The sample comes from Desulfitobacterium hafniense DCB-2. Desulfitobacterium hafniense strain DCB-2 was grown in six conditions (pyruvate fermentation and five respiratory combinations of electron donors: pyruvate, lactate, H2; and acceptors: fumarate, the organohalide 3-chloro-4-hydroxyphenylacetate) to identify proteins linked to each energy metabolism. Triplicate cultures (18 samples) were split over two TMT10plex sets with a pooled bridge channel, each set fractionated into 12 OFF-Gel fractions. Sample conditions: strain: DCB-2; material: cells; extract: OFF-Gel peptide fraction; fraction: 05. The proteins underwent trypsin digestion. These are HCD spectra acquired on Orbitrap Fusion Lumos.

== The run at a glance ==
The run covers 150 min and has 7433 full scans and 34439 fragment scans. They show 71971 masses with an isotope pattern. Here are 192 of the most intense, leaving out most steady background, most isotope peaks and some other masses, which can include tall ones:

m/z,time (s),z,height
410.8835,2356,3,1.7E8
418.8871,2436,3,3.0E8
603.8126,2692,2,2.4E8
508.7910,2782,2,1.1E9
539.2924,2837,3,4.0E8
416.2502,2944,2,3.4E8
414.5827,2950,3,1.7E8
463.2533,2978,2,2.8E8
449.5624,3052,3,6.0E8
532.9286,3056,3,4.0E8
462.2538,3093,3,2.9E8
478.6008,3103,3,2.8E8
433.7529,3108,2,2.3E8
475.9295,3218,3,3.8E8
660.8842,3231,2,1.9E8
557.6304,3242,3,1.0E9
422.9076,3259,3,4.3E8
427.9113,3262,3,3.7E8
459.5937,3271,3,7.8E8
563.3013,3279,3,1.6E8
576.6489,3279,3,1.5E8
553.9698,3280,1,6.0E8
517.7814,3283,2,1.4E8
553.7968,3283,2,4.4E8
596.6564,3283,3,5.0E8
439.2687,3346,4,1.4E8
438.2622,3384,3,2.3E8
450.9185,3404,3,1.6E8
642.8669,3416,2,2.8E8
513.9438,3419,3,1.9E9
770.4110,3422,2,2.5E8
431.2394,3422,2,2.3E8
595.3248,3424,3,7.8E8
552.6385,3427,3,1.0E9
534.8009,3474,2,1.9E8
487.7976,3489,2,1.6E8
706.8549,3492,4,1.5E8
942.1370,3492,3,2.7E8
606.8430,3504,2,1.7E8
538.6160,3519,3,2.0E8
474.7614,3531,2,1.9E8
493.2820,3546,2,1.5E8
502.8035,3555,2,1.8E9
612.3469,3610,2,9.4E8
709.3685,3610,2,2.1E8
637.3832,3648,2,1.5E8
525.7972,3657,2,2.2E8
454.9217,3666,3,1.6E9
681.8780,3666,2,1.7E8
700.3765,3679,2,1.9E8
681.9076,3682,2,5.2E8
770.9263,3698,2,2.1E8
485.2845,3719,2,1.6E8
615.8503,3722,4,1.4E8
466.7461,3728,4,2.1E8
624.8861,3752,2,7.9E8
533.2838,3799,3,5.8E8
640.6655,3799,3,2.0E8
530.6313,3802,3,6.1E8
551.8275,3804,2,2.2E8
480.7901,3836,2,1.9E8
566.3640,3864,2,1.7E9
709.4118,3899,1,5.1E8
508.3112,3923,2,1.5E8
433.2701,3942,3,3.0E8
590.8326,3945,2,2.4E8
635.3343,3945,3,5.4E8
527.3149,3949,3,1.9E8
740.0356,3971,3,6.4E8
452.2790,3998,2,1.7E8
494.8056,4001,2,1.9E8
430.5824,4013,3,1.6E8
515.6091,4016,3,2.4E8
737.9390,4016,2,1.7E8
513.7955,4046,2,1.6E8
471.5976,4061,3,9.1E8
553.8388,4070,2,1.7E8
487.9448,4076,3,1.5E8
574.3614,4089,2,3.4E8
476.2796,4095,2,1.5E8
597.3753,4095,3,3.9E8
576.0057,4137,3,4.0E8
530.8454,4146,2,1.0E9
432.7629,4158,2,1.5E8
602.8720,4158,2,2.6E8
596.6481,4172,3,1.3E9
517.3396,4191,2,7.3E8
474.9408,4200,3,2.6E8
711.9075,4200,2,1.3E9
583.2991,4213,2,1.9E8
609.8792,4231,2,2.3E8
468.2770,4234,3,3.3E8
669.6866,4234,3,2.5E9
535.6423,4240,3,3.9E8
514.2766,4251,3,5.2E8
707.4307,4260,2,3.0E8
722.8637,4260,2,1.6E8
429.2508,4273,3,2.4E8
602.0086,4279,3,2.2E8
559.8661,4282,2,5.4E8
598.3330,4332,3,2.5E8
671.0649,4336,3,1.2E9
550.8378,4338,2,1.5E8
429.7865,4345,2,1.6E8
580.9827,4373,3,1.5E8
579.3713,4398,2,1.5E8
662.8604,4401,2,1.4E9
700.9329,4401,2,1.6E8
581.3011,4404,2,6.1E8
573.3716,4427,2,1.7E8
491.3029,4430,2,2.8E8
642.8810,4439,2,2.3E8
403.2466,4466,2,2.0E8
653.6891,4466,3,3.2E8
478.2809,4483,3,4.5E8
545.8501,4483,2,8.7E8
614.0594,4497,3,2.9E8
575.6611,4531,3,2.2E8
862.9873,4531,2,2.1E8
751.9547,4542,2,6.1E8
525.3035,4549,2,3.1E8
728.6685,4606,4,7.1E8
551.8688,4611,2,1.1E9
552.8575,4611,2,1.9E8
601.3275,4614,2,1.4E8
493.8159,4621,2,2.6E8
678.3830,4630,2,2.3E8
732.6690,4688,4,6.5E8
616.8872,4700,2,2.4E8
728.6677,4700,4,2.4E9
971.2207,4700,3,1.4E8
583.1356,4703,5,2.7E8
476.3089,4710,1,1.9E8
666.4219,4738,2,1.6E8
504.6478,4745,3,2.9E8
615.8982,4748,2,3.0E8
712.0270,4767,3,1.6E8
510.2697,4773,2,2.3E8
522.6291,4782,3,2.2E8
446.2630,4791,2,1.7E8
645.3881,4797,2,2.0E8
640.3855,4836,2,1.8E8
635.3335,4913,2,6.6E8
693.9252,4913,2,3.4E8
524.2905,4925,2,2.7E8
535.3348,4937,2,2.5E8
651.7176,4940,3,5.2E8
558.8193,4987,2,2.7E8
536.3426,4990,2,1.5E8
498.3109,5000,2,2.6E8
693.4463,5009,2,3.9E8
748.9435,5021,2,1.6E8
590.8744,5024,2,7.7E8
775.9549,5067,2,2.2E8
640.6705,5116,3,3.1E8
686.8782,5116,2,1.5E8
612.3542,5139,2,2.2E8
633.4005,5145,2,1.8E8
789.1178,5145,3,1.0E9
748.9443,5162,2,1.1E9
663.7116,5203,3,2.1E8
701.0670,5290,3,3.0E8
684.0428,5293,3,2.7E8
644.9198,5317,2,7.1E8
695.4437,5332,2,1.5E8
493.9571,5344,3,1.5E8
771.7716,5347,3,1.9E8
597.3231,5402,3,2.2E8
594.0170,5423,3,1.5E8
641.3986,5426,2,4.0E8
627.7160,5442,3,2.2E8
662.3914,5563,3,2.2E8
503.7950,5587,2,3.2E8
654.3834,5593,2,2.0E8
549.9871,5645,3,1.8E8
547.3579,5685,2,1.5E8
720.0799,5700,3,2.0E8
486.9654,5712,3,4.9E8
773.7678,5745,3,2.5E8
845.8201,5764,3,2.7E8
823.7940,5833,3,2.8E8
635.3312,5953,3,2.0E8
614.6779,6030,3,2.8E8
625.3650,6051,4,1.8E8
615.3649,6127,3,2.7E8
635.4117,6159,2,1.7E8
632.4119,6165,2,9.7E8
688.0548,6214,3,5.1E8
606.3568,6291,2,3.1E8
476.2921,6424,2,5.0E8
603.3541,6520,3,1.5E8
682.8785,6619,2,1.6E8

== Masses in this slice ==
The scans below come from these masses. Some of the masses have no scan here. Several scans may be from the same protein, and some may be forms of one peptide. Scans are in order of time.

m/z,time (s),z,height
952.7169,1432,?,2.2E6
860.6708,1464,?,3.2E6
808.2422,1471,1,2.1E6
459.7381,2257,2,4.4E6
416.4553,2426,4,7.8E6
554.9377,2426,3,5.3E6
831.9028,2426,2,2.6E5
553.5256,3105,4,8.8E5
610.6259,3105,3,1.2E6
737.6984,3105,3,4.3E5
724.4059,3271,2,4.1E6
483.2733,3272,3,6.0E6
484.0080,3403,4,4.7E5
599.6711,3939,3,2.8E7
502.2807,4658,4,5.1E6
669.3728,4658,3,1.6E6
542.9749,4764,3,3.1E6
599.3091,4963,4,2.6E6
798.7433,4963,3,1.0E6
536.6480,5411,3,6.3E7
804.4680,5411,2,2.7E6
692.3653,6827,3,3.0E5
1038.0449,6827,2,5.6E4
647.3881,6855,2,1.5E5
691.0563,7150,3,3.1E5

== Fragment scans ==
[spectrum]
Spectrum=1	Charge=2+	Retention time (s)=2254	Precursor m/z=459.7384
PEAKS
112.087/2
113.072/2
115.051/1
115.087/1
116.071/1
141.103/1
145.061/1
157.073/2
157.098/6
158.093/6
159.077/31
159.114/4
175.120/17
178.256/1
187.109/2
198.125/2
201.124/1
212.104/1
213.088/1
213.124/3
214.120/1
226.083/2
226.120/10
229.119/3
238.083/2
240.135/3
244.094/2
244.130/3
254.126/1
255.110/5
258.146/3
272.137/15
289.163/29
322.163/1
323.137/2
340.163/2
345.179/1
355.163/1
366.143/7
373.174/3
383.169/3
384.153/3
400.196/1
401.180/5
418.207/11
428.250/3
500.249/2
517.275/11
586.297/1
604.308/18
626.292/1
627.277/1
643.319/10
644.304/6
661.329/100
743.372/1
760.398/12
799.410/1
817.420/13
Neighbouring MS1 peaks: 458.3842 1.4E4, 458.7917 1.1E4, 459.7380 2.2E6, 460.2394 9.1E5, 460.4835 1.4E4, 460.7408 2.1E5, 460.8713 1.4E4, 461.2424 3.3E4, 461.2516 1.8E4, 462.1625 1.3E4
Peak annotations: 175.120 = y1 +R, 289.163 = y2 +N, 418.207 = y3 +E, 517.275 = y4 +V, 604.308 = y5 +S, 661.329 = y6 +G, 760.398 = y7 +V, 817.420 = y8 +G, 159.077 = b2 +TG, 258.146 = b3 +V, 158.093 = y1-NH3, 272.137 = y2-NH3, 400.196 = y3-H2O, 401.180 = y3-NH3, 500.249 = y4-NH3, 586.297 = y5-H2O, 643.319 = y6-H2O, 644.304 = y6-NH3, 322.163 = y6-H2O++, 743.372 = y7-NH3, 799.410 = y8-H2O, 240.135 = b3-H2O, 145.061 = internal GS, 157.098 = internal GV, 159.114 = internal SV-CO, 187.109 = internal SV, 201.124 = internal VE-CO, 214.120 = internal GVG, 226.083 = internal EN-H2O, 226.120 = internal VGS-H2O, 229.119 = internal VE, 244.094 = internal EN, 244.130 = internal VGS, 373.174 = internal GSVE, 112.087 = R-NH3 immonium
Call: TGVGSVENR
Assignment confidence: 99%
Source protein: Preprotein translocase, YajC subunit (Dhaf_3621, B8FQV1)

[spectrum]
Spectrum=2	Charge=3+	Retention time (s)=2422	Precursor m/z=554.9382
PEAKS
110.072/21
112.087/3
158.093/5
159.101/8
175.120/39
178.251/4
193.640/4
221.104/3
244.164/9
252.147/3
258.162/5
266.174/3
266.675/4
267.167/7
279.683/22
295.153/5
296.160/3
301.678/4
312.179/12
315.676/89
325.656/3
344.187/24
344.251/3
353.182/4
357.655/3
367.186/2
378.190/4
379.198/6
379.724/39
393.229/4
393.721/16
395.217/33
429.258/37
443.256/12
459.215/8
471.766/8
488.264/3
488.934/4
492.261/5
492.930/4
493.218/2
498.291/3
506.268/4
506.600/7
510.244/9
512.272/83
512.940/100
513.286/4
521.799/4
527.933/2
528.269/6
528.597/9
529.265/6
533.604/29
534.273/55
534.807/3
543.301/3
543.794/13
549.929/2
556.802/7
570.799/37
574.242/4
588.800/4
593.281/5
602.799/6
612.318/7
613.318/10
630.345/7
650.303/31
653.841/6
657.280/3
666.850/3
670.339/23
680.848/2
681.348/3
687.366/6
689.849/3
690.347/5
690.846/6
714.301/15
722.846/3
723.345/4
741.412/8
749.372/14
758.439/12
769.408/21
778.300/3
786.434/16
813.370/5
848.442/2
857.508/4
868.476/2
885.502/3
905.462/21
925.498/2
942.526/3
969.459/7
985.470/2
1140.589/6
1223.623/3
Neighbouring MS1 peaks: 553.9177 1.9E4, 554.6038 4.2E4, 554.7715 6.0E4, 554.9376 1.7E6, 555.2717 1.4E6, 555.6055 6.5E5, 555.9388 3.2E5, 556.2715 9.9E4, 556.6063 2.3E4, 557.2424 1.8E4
Peak annotations: 175.120 = y1 +R, 312.179 = y2 +H, 459.215 = y3 +M(+15.99), 574.242 = y4 +D, 778.300 = y6 +GM(+15.99), 193.640 = b1++ +(+229.16)-R, 258.162 = b2++ +E, 630.345 = b3 +D, 315.676 = b3++, 687.366 = b4 +G, 344.187 = b4++, 786.434 = b5 +V, 393.721 = b5++, 885.502 = b6 +V, 443.256 = b6++, 942.526 = b7 +G, 471.766 = b7++, 602.799 = b9++ +M(+15.99)D, 158.093 = y1-NH3, 295.153 = y2-NH3, 395.217 = y3-CH4SO, 510.244 = y4-CH4SO, 657.280 = y5-CH4SO, 714.301 = y6-CH4SO, 813.370 = y7-CH4SO, 969.459 = y9-CH4SO, 498.291 = b2-NH3, 613.318 = b3-NH3, 670.339 = b4-NH3, 769.408 = b5-NH3, 868.476 = b6-NH3, 925.498 = b7-NH3, 1140.589 = b9-CH4SO, 758.439 = a5, 857.508 = a6, 533.604 = parent-CH4SO+++, 110.072 = H immonium, 112.087 = R-NH3 immonium
Call: (+229.16)-REDGVVGM(+15.99)DM(+15.99)HR
Assignment confidence: 99%
Source protein: 4Fe-4S ferredoxin iron-sulfur binding domain protein (Dhaf_0259, B8G0Q8)

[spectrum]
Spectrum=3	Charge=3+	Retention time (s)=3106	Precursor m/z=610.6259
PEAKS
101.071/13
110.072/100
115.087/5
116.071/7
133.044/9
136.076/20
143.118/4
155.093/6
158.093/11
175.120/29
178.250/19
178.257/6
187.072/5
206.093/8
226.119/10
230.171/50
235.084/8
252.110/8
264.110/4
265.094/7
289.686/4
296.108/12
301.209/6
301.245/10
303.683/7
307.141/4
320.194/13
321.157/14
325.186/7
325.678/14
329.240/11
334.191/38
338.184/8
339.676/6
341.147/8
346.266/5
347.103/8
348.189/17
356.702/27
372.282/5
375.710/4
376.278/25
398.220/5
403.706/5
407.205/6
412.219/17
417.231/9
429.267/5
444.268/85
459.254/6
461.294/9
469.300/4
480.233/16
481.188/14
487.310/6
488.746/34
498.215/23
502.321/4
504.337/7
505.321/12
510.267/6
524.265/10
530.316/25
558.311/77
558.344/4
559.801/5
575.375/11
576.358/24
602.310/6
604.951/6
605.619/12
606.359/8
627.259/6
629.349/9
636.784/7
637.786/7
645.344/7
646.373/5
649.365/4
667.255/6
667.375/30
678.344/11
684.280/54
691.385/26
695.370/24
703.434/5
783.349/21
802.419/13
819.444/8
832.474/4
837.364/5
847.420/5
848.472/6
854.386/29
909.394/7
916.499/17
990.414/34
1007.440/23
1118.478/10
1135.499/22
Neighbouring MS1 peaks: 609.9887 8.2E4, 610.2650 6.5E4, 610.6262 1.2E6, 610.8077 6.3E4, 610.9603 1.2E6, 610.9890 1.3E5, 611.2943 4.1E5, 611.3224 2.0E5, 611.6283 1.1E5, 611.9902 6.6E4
Peak annotations: 175.120 = y1 +R, 338.184 = y2 +Y, 498.215 = y3 +C(+57.02), 627.259 = y4 +E, 684.280 = y5 +G, 783.349 = y6 +V, 854.386 = y7 +A, 1007.440 = y8 +H(+15.99), 1135.499 = y9 +Q, 636.784 = y10++ +H, 329.240 = b1 +(+229.16)-V, 444.268 = b2 +D, 558.311 = b3 +N, 695.370 = b4 +H, 348.189 = b4++, 412.219 = b5++ +Q, 488.746 = b6++ +H(+15.99), 524.265 = b7++ +A, 602.310 = b9++ +VG, 158.093 = y1-NH3, 321.157 = y2-NH3, 481.188 = y3-NH3, 667.255 = y5-NH3, 837.364 = y7-NH3, 990.414 = y8-NH3, 1118.478 = y9-NH3, 678.344 = b4-NH3, 339.676 = b4-NH3++, 403.706 = b5-NH3++, 480.233 = b6-NH3++, 301.245 = a1, 530.316 = a3, 667.375 = a4, 604.951 = parent-NH3+++, 187.072 = internal GE, 252.110 = internal NH, 347.103 = internal GEC(+57.02), 101.071 = Q immonium, 110.072 = H immonium, 133.044 = C(cam) immonium, 136.076 = Y immonium, 230.171 = cleaved tag
Call: (+229.16)-VDNHQH(+15.99)AVGEC(+57.02)YR
Assignment confidence: 90%
Source protein: Valine--tRNA ligase (valS, B8FVG4)

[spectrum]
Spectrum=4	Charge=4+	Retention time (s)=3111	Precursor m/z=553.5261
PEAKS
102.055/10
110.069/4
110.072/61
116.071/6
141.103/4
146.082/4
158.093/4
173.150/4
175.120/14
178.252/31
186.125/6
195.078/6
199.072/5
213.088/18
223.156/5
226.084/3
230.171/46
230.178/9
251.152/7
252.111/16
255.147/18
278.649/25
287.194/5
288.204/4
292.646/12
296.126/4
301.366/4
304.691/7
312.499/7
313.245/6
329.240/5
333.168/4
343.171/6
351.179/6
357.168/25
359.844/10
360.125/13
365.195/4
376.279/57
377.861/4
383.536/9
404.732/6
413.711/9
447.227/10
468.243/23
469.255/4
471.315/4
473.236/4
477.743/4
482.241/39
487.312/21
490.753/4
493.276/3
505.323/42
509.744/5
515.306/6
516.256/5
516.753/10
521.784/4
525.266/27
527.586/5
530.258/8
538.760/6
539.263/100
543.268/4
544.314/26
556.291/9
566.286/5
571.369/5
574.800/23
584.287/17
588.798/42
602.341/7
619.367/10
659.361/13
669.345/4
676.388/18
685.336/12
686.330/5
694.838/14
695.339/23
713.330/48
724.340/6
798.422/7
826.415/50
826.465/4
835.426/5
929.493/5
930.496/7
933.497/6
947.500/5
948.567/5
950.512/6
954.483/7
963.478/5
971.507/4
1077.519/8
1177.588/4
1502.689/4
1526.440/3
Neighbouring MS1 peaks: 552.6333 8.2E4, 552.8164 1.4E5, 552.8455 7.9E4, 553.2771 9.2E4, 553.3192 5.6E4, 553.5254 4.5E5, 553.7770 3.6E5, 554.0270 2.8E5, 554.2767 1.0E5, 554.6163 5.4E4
Peak annotations: 376.279 = y1 +K(+229.16), 505.323 = y2 +E, 619.367 = y3 +N, 676.388 = y4 +G, 287.194 = b1 +(+229.16)-G, 447.227 = b2 +C(+57.02), 584.287 = b3 +H, 292.646 = b3++, 713.330 = b4 +E, 357.168 = b4++, 826.415 = b5 +L, 413.711 = b5++, 963.478 = b6 +H, 482.241 = b6++, 1077.519 = b7 +N, 539.263 = b7++, 359.844 = b7+++, 588.798 = b8++ +V, 694.838 = b10++ +PD, 487.312 = y2-H2O, 602.341 = y3-NH3, 659.361 = y4-NH3, 971.507 = y7-CH4SO, 509.744 = y7-NH3++, 473.236 = b6-H2O++, 530.258 = b7-H2O++, 686.330 = b10-NH3++, 556.291 = a3, 685.336 = a4, 798.422 = a5, 213.088 = internal PD, 223.156 = internal LH-CO, 251.152 = internal LH, 252.111 = internal HN, 351.179 = internal HNV, 360.125 = internal PDM(+15.99), 365.195 = internal LHN, 102.055 = E immonium, 110.072 = H immonium, 230.171 = cleaved tag, 695.339 = b10++ isotope
Call: (+229.16)-GC(+57.02)HELHNVPDM(+15.99)GNEK(+229.16)
Assignment confidence: 99%
Source protein: 4Fe-4S ferredoxin iron-sulfur binding domain protein (Dhaf_0259, B8G0Q8)

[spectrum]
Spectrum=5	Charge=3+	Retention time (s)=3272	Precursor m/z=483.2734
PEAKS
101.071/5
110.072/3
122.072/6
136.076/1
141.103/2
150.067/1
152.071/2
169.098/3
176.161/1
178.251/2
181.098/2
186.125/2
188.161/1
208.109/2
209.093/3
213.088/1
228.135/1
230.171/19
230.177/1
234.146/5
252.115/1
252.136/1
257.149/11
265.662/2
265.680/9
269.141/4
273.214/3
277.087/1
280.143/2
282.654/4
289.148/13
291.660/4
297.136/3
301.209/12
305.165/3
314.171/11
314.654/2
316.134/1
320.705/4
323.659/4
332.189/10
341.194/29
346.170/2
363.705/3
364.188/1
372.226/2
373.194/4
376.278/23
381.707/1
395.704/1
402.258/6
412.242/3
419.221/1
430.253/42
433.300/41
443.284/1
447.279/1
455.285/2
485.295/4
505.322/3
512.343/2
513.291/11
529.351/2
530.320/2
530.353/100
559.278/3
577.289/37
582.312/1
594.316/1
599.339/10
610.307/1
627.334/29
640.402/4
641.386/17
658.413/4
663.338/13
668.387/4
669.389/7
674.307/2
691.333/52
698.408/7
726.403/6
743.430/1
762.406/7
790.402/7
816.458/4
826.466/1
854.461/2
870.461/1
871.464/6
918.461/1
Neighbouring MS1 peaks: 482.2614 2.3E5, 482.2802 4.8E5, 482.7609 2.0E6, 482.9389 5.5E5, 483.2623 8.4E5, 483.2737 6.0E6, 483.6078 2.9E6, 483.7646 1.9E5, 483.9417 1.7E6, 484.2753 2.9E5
Peak annotations: 376.278 = y1 +K(+229.16), 433.300 = y2 +G, 530.353 = y3 +P, 265.680 = y3++, 658.413 = y4 +Q, 301.209 = b1 +(+229.16)-A, 430.253 = b2 +E, 577.289 = b3 +M(+15.99), 691.333 = b4 +N, 790.402 = b5 +V, 918.461 = b6 +Q, 512.343 = y3-H2O, 640.402 = y4-H2O, 641.386 = y4-NH3, 412.242 = b2-H2O, 513.291 = b3-CH4SO, 559.278 = b3-H2O, 627.334 = b4-CH4SO, 674.307 = b4-NH3, 726.403 = b5-CH4SO, 854.461 = b6-CH4SO, 273.214 = a1, 402.258 = a2, 663.338 = a4, 762.406 = a5, 228.135 = internal VQ, 277.087 = internal EM(+15.99), 101.071 = Q immonium, 230.171 = cleaved tag
Call: (+229.16)-AEM(+15.99)NVQPGK(+229.16)
Assignment confidence: 99%
Source protein: Valine--tRNA ligase (valS, B8FVG4)

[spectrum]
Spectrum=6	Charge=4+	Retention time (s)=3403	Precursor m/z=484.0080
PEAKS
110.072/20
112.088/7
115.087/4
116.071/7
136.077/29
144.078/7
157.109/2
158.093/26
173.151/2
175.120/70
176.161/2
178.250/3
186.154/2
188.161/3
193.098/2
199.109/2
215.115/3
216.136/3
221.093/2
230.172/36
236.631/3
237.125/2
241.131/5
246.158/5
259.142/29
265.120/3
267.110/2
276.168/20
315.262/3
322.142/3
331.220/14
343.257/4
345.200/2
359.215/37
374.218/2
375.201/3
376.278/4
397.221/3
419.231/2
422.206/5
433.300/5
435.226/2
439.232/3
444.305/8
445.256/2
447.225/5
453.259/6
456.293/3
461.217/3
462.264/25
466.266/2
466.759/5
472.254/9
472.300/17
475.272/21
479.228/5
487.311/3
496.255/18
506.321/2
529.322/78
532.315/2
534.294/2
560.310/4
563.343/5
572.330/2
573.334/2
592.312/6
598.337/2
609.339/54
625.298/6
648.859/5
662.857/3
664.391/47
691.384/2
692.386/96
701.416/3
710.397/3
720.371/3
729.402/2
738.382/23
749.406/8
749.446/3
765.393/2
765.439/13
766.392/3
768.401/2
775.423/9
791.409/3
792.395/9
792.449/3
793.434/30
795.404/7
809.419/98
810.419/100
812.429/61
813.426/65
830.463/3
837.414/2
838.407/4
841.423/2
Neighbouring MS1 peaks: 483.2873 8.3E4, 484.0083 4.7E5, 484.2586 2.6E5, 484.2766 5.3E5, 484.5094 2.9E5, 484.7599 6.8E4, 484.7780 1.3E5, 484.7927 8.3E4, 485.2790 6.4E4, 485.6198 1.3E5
Peak annotations: 175.120 = y1 +R, 246.158 = y2 +A, 375.201 = y3 +E, 472.254 = y4 +P, 236.631 = y4++, 447.225 = b2 +(+229.16)-GC(+57.02), 560.310 = b3 +L, 838.407 = b5 +YD, 598.337 = b6++ +K(+229.16), 662.857 = b7++ +E, 157.109 = y1-H2O, 158.093 = y1-NH3, 419.231 = a2, 532.315 = a3, 110.072 = H immonium, 112.088 = R-NH3 immonium, 136.077 = Y immonium, 230.172 = cleaved tag
Call: (+229.16)-GC(+57.02)LYDK(+229.16)EHPEAR
Assignment confidence: 90%
Source protein: Valine--tRNA ligase (valS, B8FVG4)

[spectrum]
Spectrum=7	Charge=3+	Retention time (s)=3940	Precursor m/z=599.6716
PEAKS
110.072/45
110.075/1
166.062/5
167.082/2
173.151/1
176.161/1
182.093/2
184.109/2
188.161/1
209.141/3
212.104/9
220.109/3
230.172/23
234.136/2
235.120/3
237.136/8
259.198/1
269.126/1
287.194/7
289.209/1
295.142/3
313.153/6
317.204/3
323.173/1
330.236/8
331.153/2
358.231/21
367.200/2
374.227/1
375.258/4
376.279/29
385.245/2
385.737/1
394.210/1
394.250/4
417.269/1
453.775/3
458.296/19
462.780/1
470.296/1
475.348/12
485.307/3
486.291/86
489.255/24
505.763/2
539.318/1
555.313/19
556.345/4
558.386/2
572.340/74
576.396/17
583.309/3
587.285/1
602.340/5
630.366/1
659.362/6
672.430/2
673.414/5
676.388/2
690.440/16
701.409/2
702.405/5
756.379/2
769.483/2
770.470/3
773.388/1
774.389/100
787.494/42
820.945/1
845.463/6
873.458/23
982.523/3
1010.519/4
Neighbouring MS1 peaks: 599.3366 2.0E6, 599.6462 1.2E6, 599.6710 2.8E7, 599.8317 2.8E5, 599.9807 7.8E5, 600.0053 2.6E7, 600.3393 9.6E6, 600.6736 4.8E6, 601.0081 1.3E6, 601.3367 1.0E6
Peak annotations: 376.279 = y1 +K(+229.16), 475.348 = y2 +V, 576.396 = y3 +T, 690.440 = y4 +N, 787.494 = y5 +P, 394.250 = y5++, 462.780 = y6++ +H, 317.204 = b1 +(+229.16)-S, 374.227 = b2 +G, 489.255 = b3 +D, 602.340 = b4 +L, 659.362 = b5 +G, 774.389 = b6 +D, 873.458 = b7 +V, 1010.519 = b8 +H, 505.763 = b8++, 558.386 = y3-H2O, 672.430 = y4-H2O, 673.414 = y4-NH3, 769.483 = y5-H2O, 770.470 = y5-NH3, 385.245 = y5-H2O++, 385.737 = y5-NH3++, 453.775 = y6-H2O++, 756.379 = b6-H2O, 289.209 = a1, 845.463 = a7, 982.523 = a8, 184.109 = internal PN-CO, 209.141 = internal VH-CO, 212.104 = internal PN, 235.120 = internal HP, 237.136 = internal VH, 295.142 = internal PNT-H2O, 313.153 = internal PNT, 110.072 = H immonium, 230.172 = cleaved tag
Call: (+229.16)-SGDLGDVHPNTVK(+229.16)
Assignment confidence: 99%
Source protein: L-serine deaminase (Dhaf_3836, B8FS64)

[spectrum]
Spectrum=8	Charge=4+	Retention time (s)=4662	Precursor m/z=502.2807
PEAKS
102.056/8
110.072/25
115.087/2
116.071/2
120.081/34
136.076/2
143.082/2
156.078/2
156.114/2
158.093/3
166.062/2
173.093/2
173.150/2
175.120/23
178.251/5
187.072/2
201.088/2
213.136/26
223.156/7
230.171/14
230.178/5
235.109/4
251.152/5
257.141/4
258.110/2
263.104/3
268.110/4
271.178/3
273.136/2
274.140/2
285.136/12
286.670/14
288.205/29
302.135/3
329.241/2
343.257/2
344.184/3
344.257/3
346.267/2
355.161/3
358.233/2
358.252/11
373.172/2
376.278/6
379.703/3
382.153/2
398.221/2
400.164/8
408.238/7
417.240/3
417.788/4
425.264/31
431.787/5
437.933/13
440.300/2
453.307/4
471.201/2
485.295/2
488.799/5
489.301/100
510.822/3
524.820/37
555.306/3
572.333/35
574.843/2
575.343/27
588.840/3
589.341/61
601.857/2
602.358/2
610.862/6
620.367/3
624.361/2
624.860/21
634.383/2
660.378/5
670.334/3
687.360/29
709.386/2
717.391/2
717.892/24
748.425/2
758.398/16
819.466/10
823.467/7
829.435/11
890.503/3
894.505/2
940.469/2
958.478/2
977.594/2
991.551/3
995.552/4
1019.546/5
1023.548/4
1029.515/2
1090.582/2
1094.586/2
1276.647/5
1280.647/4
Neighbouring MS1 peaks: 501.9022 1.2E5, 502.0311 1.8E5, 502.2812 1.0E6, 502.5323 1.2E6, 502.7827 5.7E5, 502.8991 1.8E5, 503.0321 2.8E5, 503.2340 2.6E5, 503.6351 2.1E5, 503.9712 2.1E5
Peak annotations: 175.120 = y1 +R, 288.205 = y2 +I, 425.264 = y3 +H, 213.136 = y3++, 572.333 = y4 +F, 286.670 = y4++, 687.360 = y5 +D, 344.184 = y5++, 758.398 = y6 +A, 379.703 = y6++, 829.435 = y7 +A, 958.478 = y8 +E, 1029.515 = y9 +A, 358.233 = b1 +(+229.16)-Q, 358.252 = b2++ +K(+229.16), 431.787 = b3++ +F, 977.594 = b4 +D, 489.301 = b4++, 524.820 = b5++ +A, 589.341 = b6++ +E, 624.860 = b7++ +A, 660.378 = b8++ +A, 717.892 = b9++ +D, 158.093 = y1-NH3, 271.178 = y2-NH3, 408.238 = y3-NH3, 555.306 = y4-NH3, 670.334 = y5-NH3, 940.469 = y8-H2O, 115.087 = internal AA-CO, 143.082 = internal AA, 173.093 = internal AE-CO, 187.072 = internal DA, 201.088 = internal AE, 223.156 = internal HI-CO, 235.109 = internal FD-CO, 251.152 = internal HI, 257.141 = internal FH-CO, 258.110 = internal AAD, 263.104 = internal FD, 285.136 = internal FH, 398.221 = internal FHI, 400.164 = internal DFH, 471.201 = internal ADFH, 620.367 = internal K(+229.16)FD, 102.056 = E immonium, 110.072 = H immonium, 120.081 = F immonium, 230.171 = cleaved tag
Call: (+229.16)-QK(+229.16)FDAEAADFHIR
Assignment confidence: 99%
Source protein: YlqD protein (Dhaf_0734, B8FW12)

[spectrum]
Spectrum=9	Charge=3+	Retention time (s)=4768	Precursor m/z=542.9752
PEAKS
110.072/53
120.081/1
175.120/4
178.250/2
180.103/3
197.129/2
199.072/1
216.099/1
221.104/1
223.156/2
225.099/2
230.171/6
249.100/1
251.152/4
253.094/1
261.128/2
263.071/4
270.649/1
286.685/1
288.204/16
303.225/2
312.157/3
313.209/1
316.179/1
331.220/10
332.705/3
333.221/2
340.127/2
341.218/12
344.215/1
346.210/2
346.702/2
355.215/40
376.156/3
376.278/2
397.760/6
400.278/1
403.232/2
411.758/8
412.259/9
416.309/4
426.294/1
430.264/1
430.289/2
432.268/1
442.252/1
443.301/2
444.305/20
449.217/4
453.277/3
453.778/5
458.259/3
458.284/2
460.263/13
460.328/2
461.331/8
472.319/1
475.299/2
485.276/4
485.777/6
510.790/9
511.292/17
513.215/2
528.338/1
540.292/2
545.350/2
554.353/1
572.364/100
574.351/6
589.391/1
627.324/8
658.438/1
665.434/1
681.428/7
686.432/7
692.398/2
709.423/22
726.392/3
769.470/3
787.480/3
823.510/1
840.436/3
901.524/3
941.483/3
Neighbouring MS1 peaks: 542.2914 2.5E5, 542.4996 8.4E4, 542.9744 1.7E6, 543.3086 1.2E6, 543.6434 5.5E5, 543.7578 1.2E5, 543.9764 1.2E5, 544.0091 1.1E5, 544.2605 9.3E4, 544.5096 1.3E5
Peak annotations: 175.120 = y1 +R, 288.204 = y2 +I, 403.232 = y3 +D, 540.292 = y4 +H, 270.649 = y4++, 627.324 = y5 +S, 726.392 = y6 +V, 840.436 = y7 +N, 941.483 = y8 +T, 331.220 = b1 +(+229.16)-T, 460.263 = b2 +E, 686.432 = b4 +LI, 787.480 = b5 +T, 901.524 = b6 +N, 442.252 = b2-H2O, 769.470 = b5-H2O, 303.225 = a1, 432.268 = a2, 545.350 = a3, 658.438 = a4, 340.127 = internal SHD, 110.072 = H immonium, 230.171 = cleaved tag
Call: (+229.16)-TELITNVSHDIR
Assignment confidence: 99%
Source protein: histidine kinase (Dhaf_2939, B8FYN9)

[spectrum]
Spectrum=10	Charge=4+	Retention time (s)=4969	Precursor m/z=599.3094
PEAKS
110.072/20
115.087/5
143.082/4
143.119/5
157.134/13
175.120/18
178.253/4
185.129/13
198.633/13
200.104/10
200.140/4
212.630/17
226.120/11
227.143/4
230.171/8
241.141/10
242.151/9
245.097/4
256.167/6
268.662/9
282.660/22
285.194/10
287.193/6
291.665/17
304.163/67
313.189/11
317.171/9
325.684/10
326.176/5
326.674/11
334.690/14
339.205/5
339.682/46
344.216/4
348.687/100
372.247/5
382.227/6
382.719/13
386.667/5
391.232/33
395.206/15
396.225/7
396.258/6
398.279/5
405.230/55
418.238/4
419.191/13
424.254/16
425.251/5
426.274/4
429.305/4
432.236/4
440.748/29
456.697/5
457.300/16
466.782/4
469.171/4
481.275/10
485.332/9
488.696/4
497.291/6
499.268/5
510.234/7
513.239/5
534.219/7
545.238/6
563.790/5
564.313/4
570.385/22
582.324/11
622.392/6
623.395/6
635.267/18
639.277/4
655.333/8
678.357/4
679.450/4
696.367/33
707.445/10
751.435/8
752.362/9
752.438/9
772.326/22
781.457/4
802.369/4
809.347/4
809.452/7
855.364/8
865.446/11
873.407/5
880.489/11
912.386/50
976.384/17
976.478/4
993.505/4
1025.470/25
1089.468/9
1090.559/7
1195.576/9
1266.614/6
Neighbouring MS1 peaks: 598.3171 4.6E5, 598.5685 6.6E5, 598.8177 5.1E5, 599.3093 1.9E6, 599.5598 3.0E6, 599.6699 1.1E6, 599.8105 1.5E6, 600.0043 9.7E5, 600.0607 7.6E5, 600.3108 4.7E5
Peak annotations: 175.120 = y1 +R, 304.163 = y2 +E, 419.191 = y3 +D, 534.219 = y4 +D, 635.267 = y5 +T, 772.326 = y6 +H, 386.667 = y6++, 976.384 = y8 +GM(+15.99), 488.696 = y8++, 1089.468 = y9 +L, 545.238 = y9++, 287.193 = b1 +(+229.16)-G, 424.254 = b2 +H, 212.630 = b2++, 481.275 = b3 +G, 241.141 = b3++, 582.324 = b4 +T, 291.665 = b4++, 696.367 = b5 +N, 348.687 = b5++, 809.452 = b6 +L, 405.230 = b6++, 880.489 = b7 +A, 440.748 = b7++, 497.291 = b8++ +L, 855.364 = y7-CH4SO, 912.386 = y8-CH4SO, 456.697 = y8-CH4SO++, 1025.470 = y9-CH4SO, 513.239 = y9-CH4SO++, 1195.576 = y11-CH4SO, 1266.614 = y12-CH4SO, 564.313 = b4-H2O, 282.660 = b4-H2O++, 678.357 = b5-H2O, 339.682 = b5-H2O++, 396.225 = b6-H2O++, 432.236 = b7-NH3++, 396.258 = a2, 781.457 = a6, 115.087 = internal AA-CO, 143.082 = internal AA, 157.134 = internal LA-CO, 185.129 = internal LA, 200.104 = internal AAG, 242.151 = internal AGL, 256.167 = internal ALA, 313.189 = internal LAAG, 469.171 = internal HTDD, 110.072 = H immonium, 230.171 = cleaved tag
Call: (+229.16)-GHGTNLALAAGLLGM(+15.99)HTDDER
Assignment confidence: 99%
Source protein: L-serine deaminase (Dhaf_3836, B8FS64)

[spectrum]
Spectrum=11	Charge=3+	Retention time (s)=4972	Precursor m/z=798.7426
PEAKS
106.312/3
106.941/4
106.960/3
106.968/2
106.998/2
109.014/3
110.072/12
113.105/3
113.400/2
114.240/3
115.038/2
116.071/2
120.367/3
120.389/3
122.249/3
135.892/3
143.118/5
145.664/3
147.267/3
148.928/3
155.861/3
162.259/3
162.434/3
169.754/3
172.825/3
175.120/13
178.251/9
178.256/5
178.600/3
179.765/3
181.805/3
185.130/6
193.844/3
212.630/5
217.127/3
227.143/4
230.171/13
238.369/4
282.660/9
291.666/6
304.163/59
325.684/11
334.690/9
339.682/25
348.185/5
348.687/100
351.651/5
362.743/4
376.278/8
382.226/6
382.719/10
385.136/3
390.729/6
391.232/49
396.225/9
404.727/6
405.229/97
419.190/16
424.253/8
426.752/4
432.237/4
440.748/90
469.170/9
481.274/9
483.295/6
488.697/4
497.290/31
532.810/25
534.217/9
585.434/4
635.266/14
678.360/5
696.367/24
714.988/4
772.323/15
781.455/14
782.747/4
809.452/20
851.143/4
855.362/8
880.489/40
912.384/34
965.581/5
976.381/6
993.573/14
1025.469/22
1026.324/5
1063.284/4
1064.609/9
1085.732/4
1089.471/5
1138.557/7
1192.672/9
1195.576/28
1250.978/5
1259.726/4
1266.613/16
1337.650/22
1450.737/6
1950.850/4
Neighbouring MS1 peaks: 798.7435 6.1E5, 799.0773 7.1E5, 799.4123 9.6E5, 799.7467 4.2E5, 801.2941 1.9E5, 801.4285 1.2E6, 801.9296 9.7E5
The same neutral mass as scan 10, in a different charge state and at about the same time. Shared peaks include scan 10's y2, y3, y4, y5, y6, y8, y8++ and y9.
Peak annotations: 175.120 = y1 +R, 304.163 = y2 +E, 419.190 = y3 +D, 534.217 = y4 +D, 635.266 = y5 +T, 772.323 = y6 +H, 976.381 = y8 +GM(+15.99), 488.697 = y8++, 1089.471 = y9 +L, 424.253 = b2 +(+229.16)-GH, 212.630 = b2++, 481.274 = b3 +G, 291.666 = b4++ +T, 696.367 = b5 +N, 348.687 = b5++, 809.452 = b6 +L, 405.229 = b6++, 880.489 = b7 +A, 440.748 = b7++, 993.573 = b8 +L, 497.290 = b8++, 1064.609 = b9 +A, 532.810 = b9++, 1192.672 = b11 +AG, 855.362 = y7-CH4SO, 912.384 = y8-CH4SO, 1025.469 = y9-CH4SO, 1138.557 = y10-CH4SO, 1195.576 = y11-CH4SO, 1266.613 = y12-CH4SO, 1337.650 = y13-CH4SO, 1450.737 = y14-CH4SO, 282.660 = b4-H2O++, 678.360 = b5-H2O, 339.682 = b5-H2O++, 396.225 = b6-H2O++, 432.237 = b7-NH3++, 781.455 = a6, 965.581 = a8, 185.130 = internal LA, 469.170 = internal HTDD, 110.072 = H immonium, 230.171 = cleaved tag
Call: (+229.16)-GHGTNLALAAGLLGM(+15.99)HTDDER
Assignment confidence: 99%
Source protein: L-serine deaminase (Dhaf_3836, B8FS64)

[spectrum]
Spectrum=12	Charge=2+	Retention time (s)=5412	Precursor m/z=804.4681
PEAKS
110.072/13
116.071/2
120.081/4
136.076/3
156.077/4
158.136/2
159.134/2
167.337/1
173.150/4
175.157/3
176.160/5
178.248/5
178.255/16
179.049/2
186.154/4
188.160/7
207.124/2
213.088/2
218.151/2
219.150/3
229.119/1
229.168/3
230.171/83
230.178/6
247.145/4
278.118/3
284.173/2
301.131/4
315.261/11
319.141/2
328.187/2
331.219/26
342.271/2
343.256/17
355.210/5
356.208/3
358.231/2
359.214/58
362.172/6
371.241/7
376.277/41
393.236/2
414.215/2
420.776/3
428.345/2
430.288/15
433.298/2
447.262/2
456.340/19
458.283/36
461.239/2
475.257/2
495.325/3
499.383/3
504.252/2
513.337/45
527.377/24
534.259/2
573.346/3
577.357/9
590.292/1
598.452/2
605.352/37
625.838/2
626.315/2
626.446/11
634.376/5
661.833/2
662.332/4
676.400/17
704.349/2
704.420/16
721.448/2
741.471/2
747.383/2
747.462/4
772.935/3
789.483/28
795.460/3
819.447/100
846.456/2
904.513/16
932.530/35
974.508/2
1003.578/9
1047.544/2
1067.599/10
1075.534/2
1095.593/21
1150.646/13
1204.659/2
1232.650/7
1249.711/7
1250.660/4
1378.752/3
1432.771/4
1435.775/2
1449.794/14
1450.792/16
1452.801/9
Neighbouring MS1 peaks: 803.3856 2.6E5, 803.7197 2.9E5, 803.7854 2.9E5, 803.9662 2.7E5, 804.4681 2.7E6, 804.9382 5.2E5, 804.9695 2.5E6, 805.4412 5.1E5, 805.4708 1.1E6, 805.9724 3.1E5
Peak annotations: 376.277 = y1 +K(+229.16), 513.337 = y2 +H, 676.400 = y3 +Y, 789.483 = y4 +L, 904.513 = y5 +D, 1003.578 = y6 +V, 1150.646 = y7 +F, 1249.711 = y8 +V, 359.214 = b1 +(+229.16)-E, 458.283 = b2 +V, 605.352 = b3 +F, 704.420 = b4 +V, 819.447 = b5 +D, 932.530 = b6 +L, 1095.593 = b7 +Y, 1232.650 = b8 +H, 495.325 = y2-H2O, 331.219 = a1, 430.288 = a2, 577.357 = a3, 1067.599 = a7, 1204.659 = a8, 795.460 = parent-H2O++, 219.150 = internal VF-CO, 229.119 = internal DL, 247.145 = internal VF, 301.131 = internal YH, 328.187 = internal VDL, 362.172 = internal FVD, 414.215 = internal LYH, 461.239 = internal VFVD, 475.257 = internal FVDL, 110.072 = H immonium, 120.081 = F immonium, 136.076 = Y immonium, 230.171 = cleaved tag
Call: (+229.16)-EVFVDLYHK(+229.16)
Assignment confidence: 99%
Source protein: Valine--tRNA ligase (valS, B8FVG4)

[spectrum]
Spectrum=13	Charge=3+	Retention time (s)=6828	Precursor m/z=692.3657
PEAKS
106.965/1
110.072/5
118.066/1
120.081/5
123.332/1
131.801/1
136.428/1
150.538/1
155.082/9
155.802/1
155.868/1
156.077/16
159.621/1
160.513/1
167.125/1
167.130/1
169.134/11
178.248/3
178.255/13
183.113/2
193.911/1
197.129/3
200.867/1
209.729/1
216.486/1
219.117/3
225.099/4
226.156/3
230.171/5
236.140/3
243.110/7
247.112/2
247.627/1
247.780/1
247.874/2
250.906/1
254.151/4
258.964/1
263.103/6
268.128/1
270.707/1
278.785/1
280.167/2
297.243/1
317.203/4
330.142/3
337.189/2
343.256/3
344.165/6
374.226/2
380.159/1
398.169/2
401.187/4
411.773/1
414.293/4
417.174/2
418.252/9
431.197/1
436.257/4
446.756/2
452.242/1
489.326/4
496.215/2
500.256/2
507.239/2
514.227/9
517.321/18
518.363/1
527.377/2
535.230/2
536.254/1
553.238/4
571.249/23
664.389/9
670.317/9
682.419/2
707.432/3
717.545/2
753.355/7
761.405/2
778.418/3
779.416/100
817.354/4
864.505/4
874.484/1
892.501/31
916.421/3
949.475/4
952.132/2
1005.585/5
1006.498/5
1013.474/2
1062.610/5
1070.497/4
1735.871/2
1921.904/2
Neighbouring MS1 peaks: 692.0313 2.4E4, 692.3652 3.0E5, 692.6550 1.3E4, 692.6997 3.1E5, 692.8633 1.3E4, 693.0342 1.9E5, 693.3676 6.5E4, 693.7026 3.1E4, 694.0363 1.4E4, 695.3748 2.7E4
Peak annotations: 156.077 = y1 +H, 243.110 = y2 +S, 330.142 = y3 +S, 417.174 = y4 +S, 514.227 = y5 +P, 571.249 = y6 +G, 670.317 = y7 +V, 817.354 = y8 +M(+15.99), 916.421 = y9 +V, 1013.474 = y10 +P, 507.239 = y10++, 1070.497 = y11 +G, 317.203 = b1 +(+229.16)-S, 418.252 = b2 +T, 517.321 = b3 +V, 664.389 = b4 +F, 779.416 = b5 +D, 892.501 = b6 +L, 1005.585 = b7 +I, 1062.610 = b8 +G, 225.099 = y2-H2O, 496.215 = y5-H2O, 553.238 = y6-H2O, 753.355 = y8-CH4SO, 949.475 = y10-CH4SO, 1006.498 = y11-CH4SO, 761.405 = b5-H2O, 874.484 = b6-H2O, 489.326 = a3, 864.505 = a6, 155.082 = internal GP, 169.134 = internal PV-CO, 197.129 = internal PV, 219.117 = internal VM(+15.99)-CO, 247.112 = internal VM(+15.99), 254.151 = internal GPV, 263.103 = internal FD, 344.165 = internal PVM(+15.99), 401.187 = internal GPVM(+15.99), 500.256 = internal PVM(+15.99)VG, 110.072 = H immonium, 120.081 = F immonium, 230.171 = cleaved tag
Call: (+229.16)-STVFDLIGPVM(+15.99)VGPSSSH
Assignment confidence: 99%
Source protein: L-serine deaminase (Dhaf_3836, B8FS64)

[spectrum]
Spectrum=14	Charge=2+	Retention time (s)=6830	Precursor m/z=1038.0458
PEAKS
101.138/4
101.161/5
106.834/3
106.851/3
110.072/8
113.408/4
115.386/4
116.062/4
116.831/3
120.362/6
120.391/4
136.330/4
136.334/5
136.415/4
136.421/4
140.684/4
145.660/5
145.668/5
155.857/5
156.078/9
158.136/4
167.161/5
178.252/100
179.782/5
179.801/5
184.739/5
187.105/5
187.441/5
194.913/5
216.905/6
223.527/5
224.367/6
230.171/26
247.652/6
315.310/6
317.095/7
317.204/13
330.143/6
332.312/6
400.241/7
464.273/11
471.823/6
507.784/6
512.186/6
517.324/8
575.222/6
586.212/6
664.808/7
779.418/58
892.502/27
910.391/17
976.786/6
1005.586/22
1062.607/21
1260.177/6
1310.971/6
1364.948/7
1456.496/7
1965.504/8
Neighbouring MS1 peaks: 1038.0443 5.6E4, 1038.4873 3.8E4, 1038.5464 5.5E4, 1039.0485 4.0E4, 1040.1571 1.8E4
The same neutral mass as scan 13, in a different charge state and at about the same time. Recurring here: scan 13's b1, b3, b5, b6, b7, b8, y1 and y3.
Peak annotations: 156.078 = y1 +H, 330.143 = y3 +SS, 317.204 = b1 +(+229.16)-S, 517.324 = b3 +TV, 779.418 = b5 +FD, 892.502 = b6 +L, 1005.586 = b7 +I, 1062.607 = b8 +G, 400.241 = b2-H2O, 110.072 = H immonium, 230.171 = cleaved tag
Call: (+229.16)-STVFDLIGPVM(+15.99)VGPSSSH
Assignment confidence: 75%
Source protein: L-serine deaminase (Dhaf_3836, B8FS64), if the peptide is right

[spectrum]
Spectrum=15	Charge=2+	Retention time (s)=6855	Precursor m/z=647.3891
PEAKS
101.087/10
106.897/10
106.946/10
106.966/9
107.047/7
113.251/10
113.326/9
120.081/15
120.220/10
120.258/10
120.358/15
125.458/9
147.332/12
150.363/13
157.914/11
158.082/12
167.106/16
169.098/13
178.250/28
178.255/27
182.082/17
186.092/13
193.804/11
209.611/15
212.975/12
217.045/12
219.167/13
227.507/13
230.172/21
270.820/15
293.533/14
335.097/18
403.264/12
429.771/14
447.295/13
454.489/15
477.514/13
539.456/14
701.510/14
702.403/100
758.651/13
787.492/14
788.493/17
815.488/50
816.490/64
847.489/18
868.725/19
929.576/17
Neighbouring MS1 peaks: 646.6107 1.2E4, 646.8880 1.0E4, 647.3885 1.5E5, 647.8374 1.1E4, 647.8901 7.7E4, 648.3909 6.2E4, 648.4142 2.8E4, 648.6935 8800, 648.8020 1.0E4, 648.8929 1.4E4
Peak annotations: no assignments
Call: not identified

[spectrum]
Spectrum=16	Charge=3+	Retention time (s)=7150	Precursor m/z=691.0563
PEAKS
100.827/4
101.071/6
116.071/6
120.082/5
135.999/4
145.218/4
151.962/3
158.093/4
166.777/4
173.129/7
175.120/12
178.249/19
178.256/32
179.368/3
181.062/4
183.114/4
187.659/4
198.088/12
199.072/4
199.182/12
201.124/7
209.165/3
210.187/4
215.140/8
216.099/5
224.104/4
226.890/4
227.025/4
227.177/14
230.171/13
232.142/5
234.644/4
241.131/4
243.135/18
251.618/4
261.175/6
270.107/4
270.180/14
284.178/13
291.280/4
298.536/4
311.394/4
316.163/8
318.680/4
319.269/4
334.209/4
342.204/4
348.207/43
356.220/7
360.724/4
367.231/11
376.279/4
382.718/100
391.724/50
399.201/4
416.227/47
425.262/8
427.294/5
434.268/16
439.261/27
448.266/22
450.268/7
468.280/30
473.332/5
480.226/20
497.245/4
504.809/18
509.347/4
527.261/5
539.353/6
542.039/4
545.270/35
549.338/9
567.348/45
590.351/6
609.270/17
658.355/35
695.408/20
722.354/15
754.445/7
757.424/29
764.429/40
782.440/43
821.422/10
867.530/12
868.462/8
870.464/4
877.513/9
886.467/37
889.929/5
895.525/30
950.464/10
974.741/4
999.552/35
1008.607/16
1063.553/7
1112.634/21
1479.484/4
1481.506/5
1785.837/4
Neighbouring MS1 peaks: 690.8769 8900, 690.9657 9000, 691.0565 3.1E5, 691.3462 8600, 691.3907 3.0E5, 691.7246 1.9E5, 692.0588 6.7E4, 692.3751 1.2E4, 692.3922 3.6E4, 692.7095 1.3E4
Peak annotations: 175.120 = y1 +R, 480.226 = y4 +GTM(+15.99), 609.270 = y5 +E, 722.354 = y6 +L, 821.422 = y7 +V, 950.464 = y8 +E, 1063.553 = y9 +L, 367.231 = b1 +(+229.16)-H, 468.280 = b2 +T, 234.644 = b2++, 567.348 = b3 +V, 284.178 = b3++, 695.408 = b4 +Q, 348.207 = b4++, 782.440 = b5 +S, 391.724 = b5++, 895.525 = b6 +I, 448.266 = b6++, 1008.607 = b7 +L, 504.809 = b7++, 158.093 = y1-NH3, 416.227 = y4-CH4SO, 545.270 = y5-CH4SO, 658.355 = y6-CH4SO, 757.424 = y7-CH4SO, 886.467 = y8-CH4SO, 999.552 = y9-CH4SO, 1112.634 = y10-CH4SO, 450.268 = b2-H2O, 549.338 = b3-H2O, 764.429 = b5-H2O, 382.718 = b5-H2O++, 877.513 = b6-H2O, 439.261 = b6-H2O++, 539.353 = a3, 754.445 = a5, 867.530 = a6, 173.129 = internal TV-CO, 183.114 = internal TV-H2O, 198.088 = internal QS-H2O, 199.182 = internal IL-CO, 201.124 = internal TV, 215.140 = internal LE-CO, 216.099 = internal QS, 227.177 = internal IL, 243.135 = internal LE, 342.204 = internal LEV, 356.220 = internal LLE, 427.294 = internal SILL, 101.071 = Q immonium, 230.171 = cleaved tag
Call: (+229.16)-HTVQSILLEVLEGTM(+15.99)R
Assignment confidence: 99%
Source protein: Valine--tRNA ligase (valS, B8FVG4)

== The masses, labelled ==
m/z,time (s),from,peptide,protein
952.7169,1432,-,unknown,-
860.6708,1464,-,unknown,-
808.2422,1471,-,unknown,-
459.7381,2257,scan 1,TGVGSVENR,"Preprotein translocase, YajC subunit (B8FQV1)"
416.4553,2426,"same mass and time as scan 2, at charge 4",(+229.16)-REDGVVGM(+15.99)DM(+15.99)HR,4Fe-4S ferredoxin iron-sulfur binding domain protein (B8G0Q8)
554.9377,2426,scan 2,(+229.16)-REDGVVGM(+15.99)DM(+15.99)HR,4Fe-4S ferredoxin iron-sulfur binding domain protein (B8G0Q8)
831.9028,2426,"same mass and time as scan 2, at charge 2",(+229.16)-REDGVVGM(+15.99)DM(+15.99)HR,4Fe-4S ferredoxin iron-sulfur binding domain protein (B8G0Q8)
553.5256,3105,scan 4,(+229.16)-GC(+57.02)HELHNVPDM(+15.99)GNEK(+229.16),4Fe-4S ferredoxin iron-sulfur binding domain protein (B8G0Q8)
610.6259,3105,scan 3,(+229.16)-VDNHQH(+15.99)AVGEC(+57.02)YR,valS
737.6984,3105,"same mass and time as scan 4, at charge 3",(+229.16)-GC(+57.02)HELHNVPDM(+15.99)GNEK(+229.16),4Fe-4S ferredoxin iron-sulfur binding domain protein (B8G0Q8)
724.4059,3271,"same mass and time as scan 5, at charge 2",(+229.16)-AEM(+15.99)NVQPGK(+229.16),valS
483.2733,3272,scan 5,(+229.16)-AEM(+15.99)NVQPGK(+229.16),valS
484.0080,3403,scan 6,(+229.16)-GC(+57.02)LYDK(+229.16)EHPEAR,valS
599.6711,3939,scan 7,(+229.16)-SGDLGDVHPNTVK(+229.16),L-serine deaminase (B8FS64)
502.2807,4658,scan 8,(+229.16)-QK(+229.16)FDAEAADFHIR,YlqD protein (B8FW12)
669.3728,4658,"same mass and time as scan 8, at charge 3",(+229.16)-QK(+229.16)FDAEAADFHIR,YlqD protein (B8FW12)
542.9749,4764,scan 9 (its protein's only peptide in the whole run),(+229.16)-TELITNVSHDIR,histidine kinase (B8FYN9) (rests on one peptide)
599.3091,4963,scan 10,(+229.16)-GHGTNLALAAGLLGM(+15.99)HTDDER,L-serine deaminase (B8FS64)
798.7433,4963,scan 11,(+229.16)-GHGTNLALAAGLLGM(+15.99)HTDDER,L-serine deaminase (B8FS64)
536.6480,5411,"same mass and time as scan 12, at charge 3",(+229.16)-EVFVDLYHK(+229.16),valS
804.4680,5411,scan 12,(+229.16)-EVFVDLYHK(+229.16),valS
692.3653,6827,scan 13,(+229.16)-STVFDLIGPVM(+15.99)VGPSSSH,L-serine deaminase (B8FS64)
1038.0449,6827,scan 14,(+229.16)-STVFDLIGPVM(+15.99)VGPSSSH (uncertain),"L-serine deaminase (B8FS64), if the peptide is right"
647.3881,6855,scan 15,unknown,-
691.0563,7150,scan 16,(+229.16)-HTVQSILLEVLEGTM(+15.99)R,valS

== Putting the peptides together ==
- Scans 2 and 4: 2 peptides of 4Fe-4S ferredoxin iron-sulfur binding domain protein (Dhaf_0259, B8G0Q8). These scans cover residues 71-85 and 141-152 of its 264 residues.
- Scans 3, 5, 6, 12 and 16: 5 peptides of Valine--tRNA ligase (valS, B8FVG4). These scans cover residues 160-168, 338-350, 655-682 and 741-749 of its 881 residues.
- Scans 7, 10, 11 and 13: 3 peptides of L-serine deaminase (Dhaf_3836, B8FS64). These scans cover residues 4-21, 57-77 and 96-108 of its 223 residues. Scan 14 may belong here too.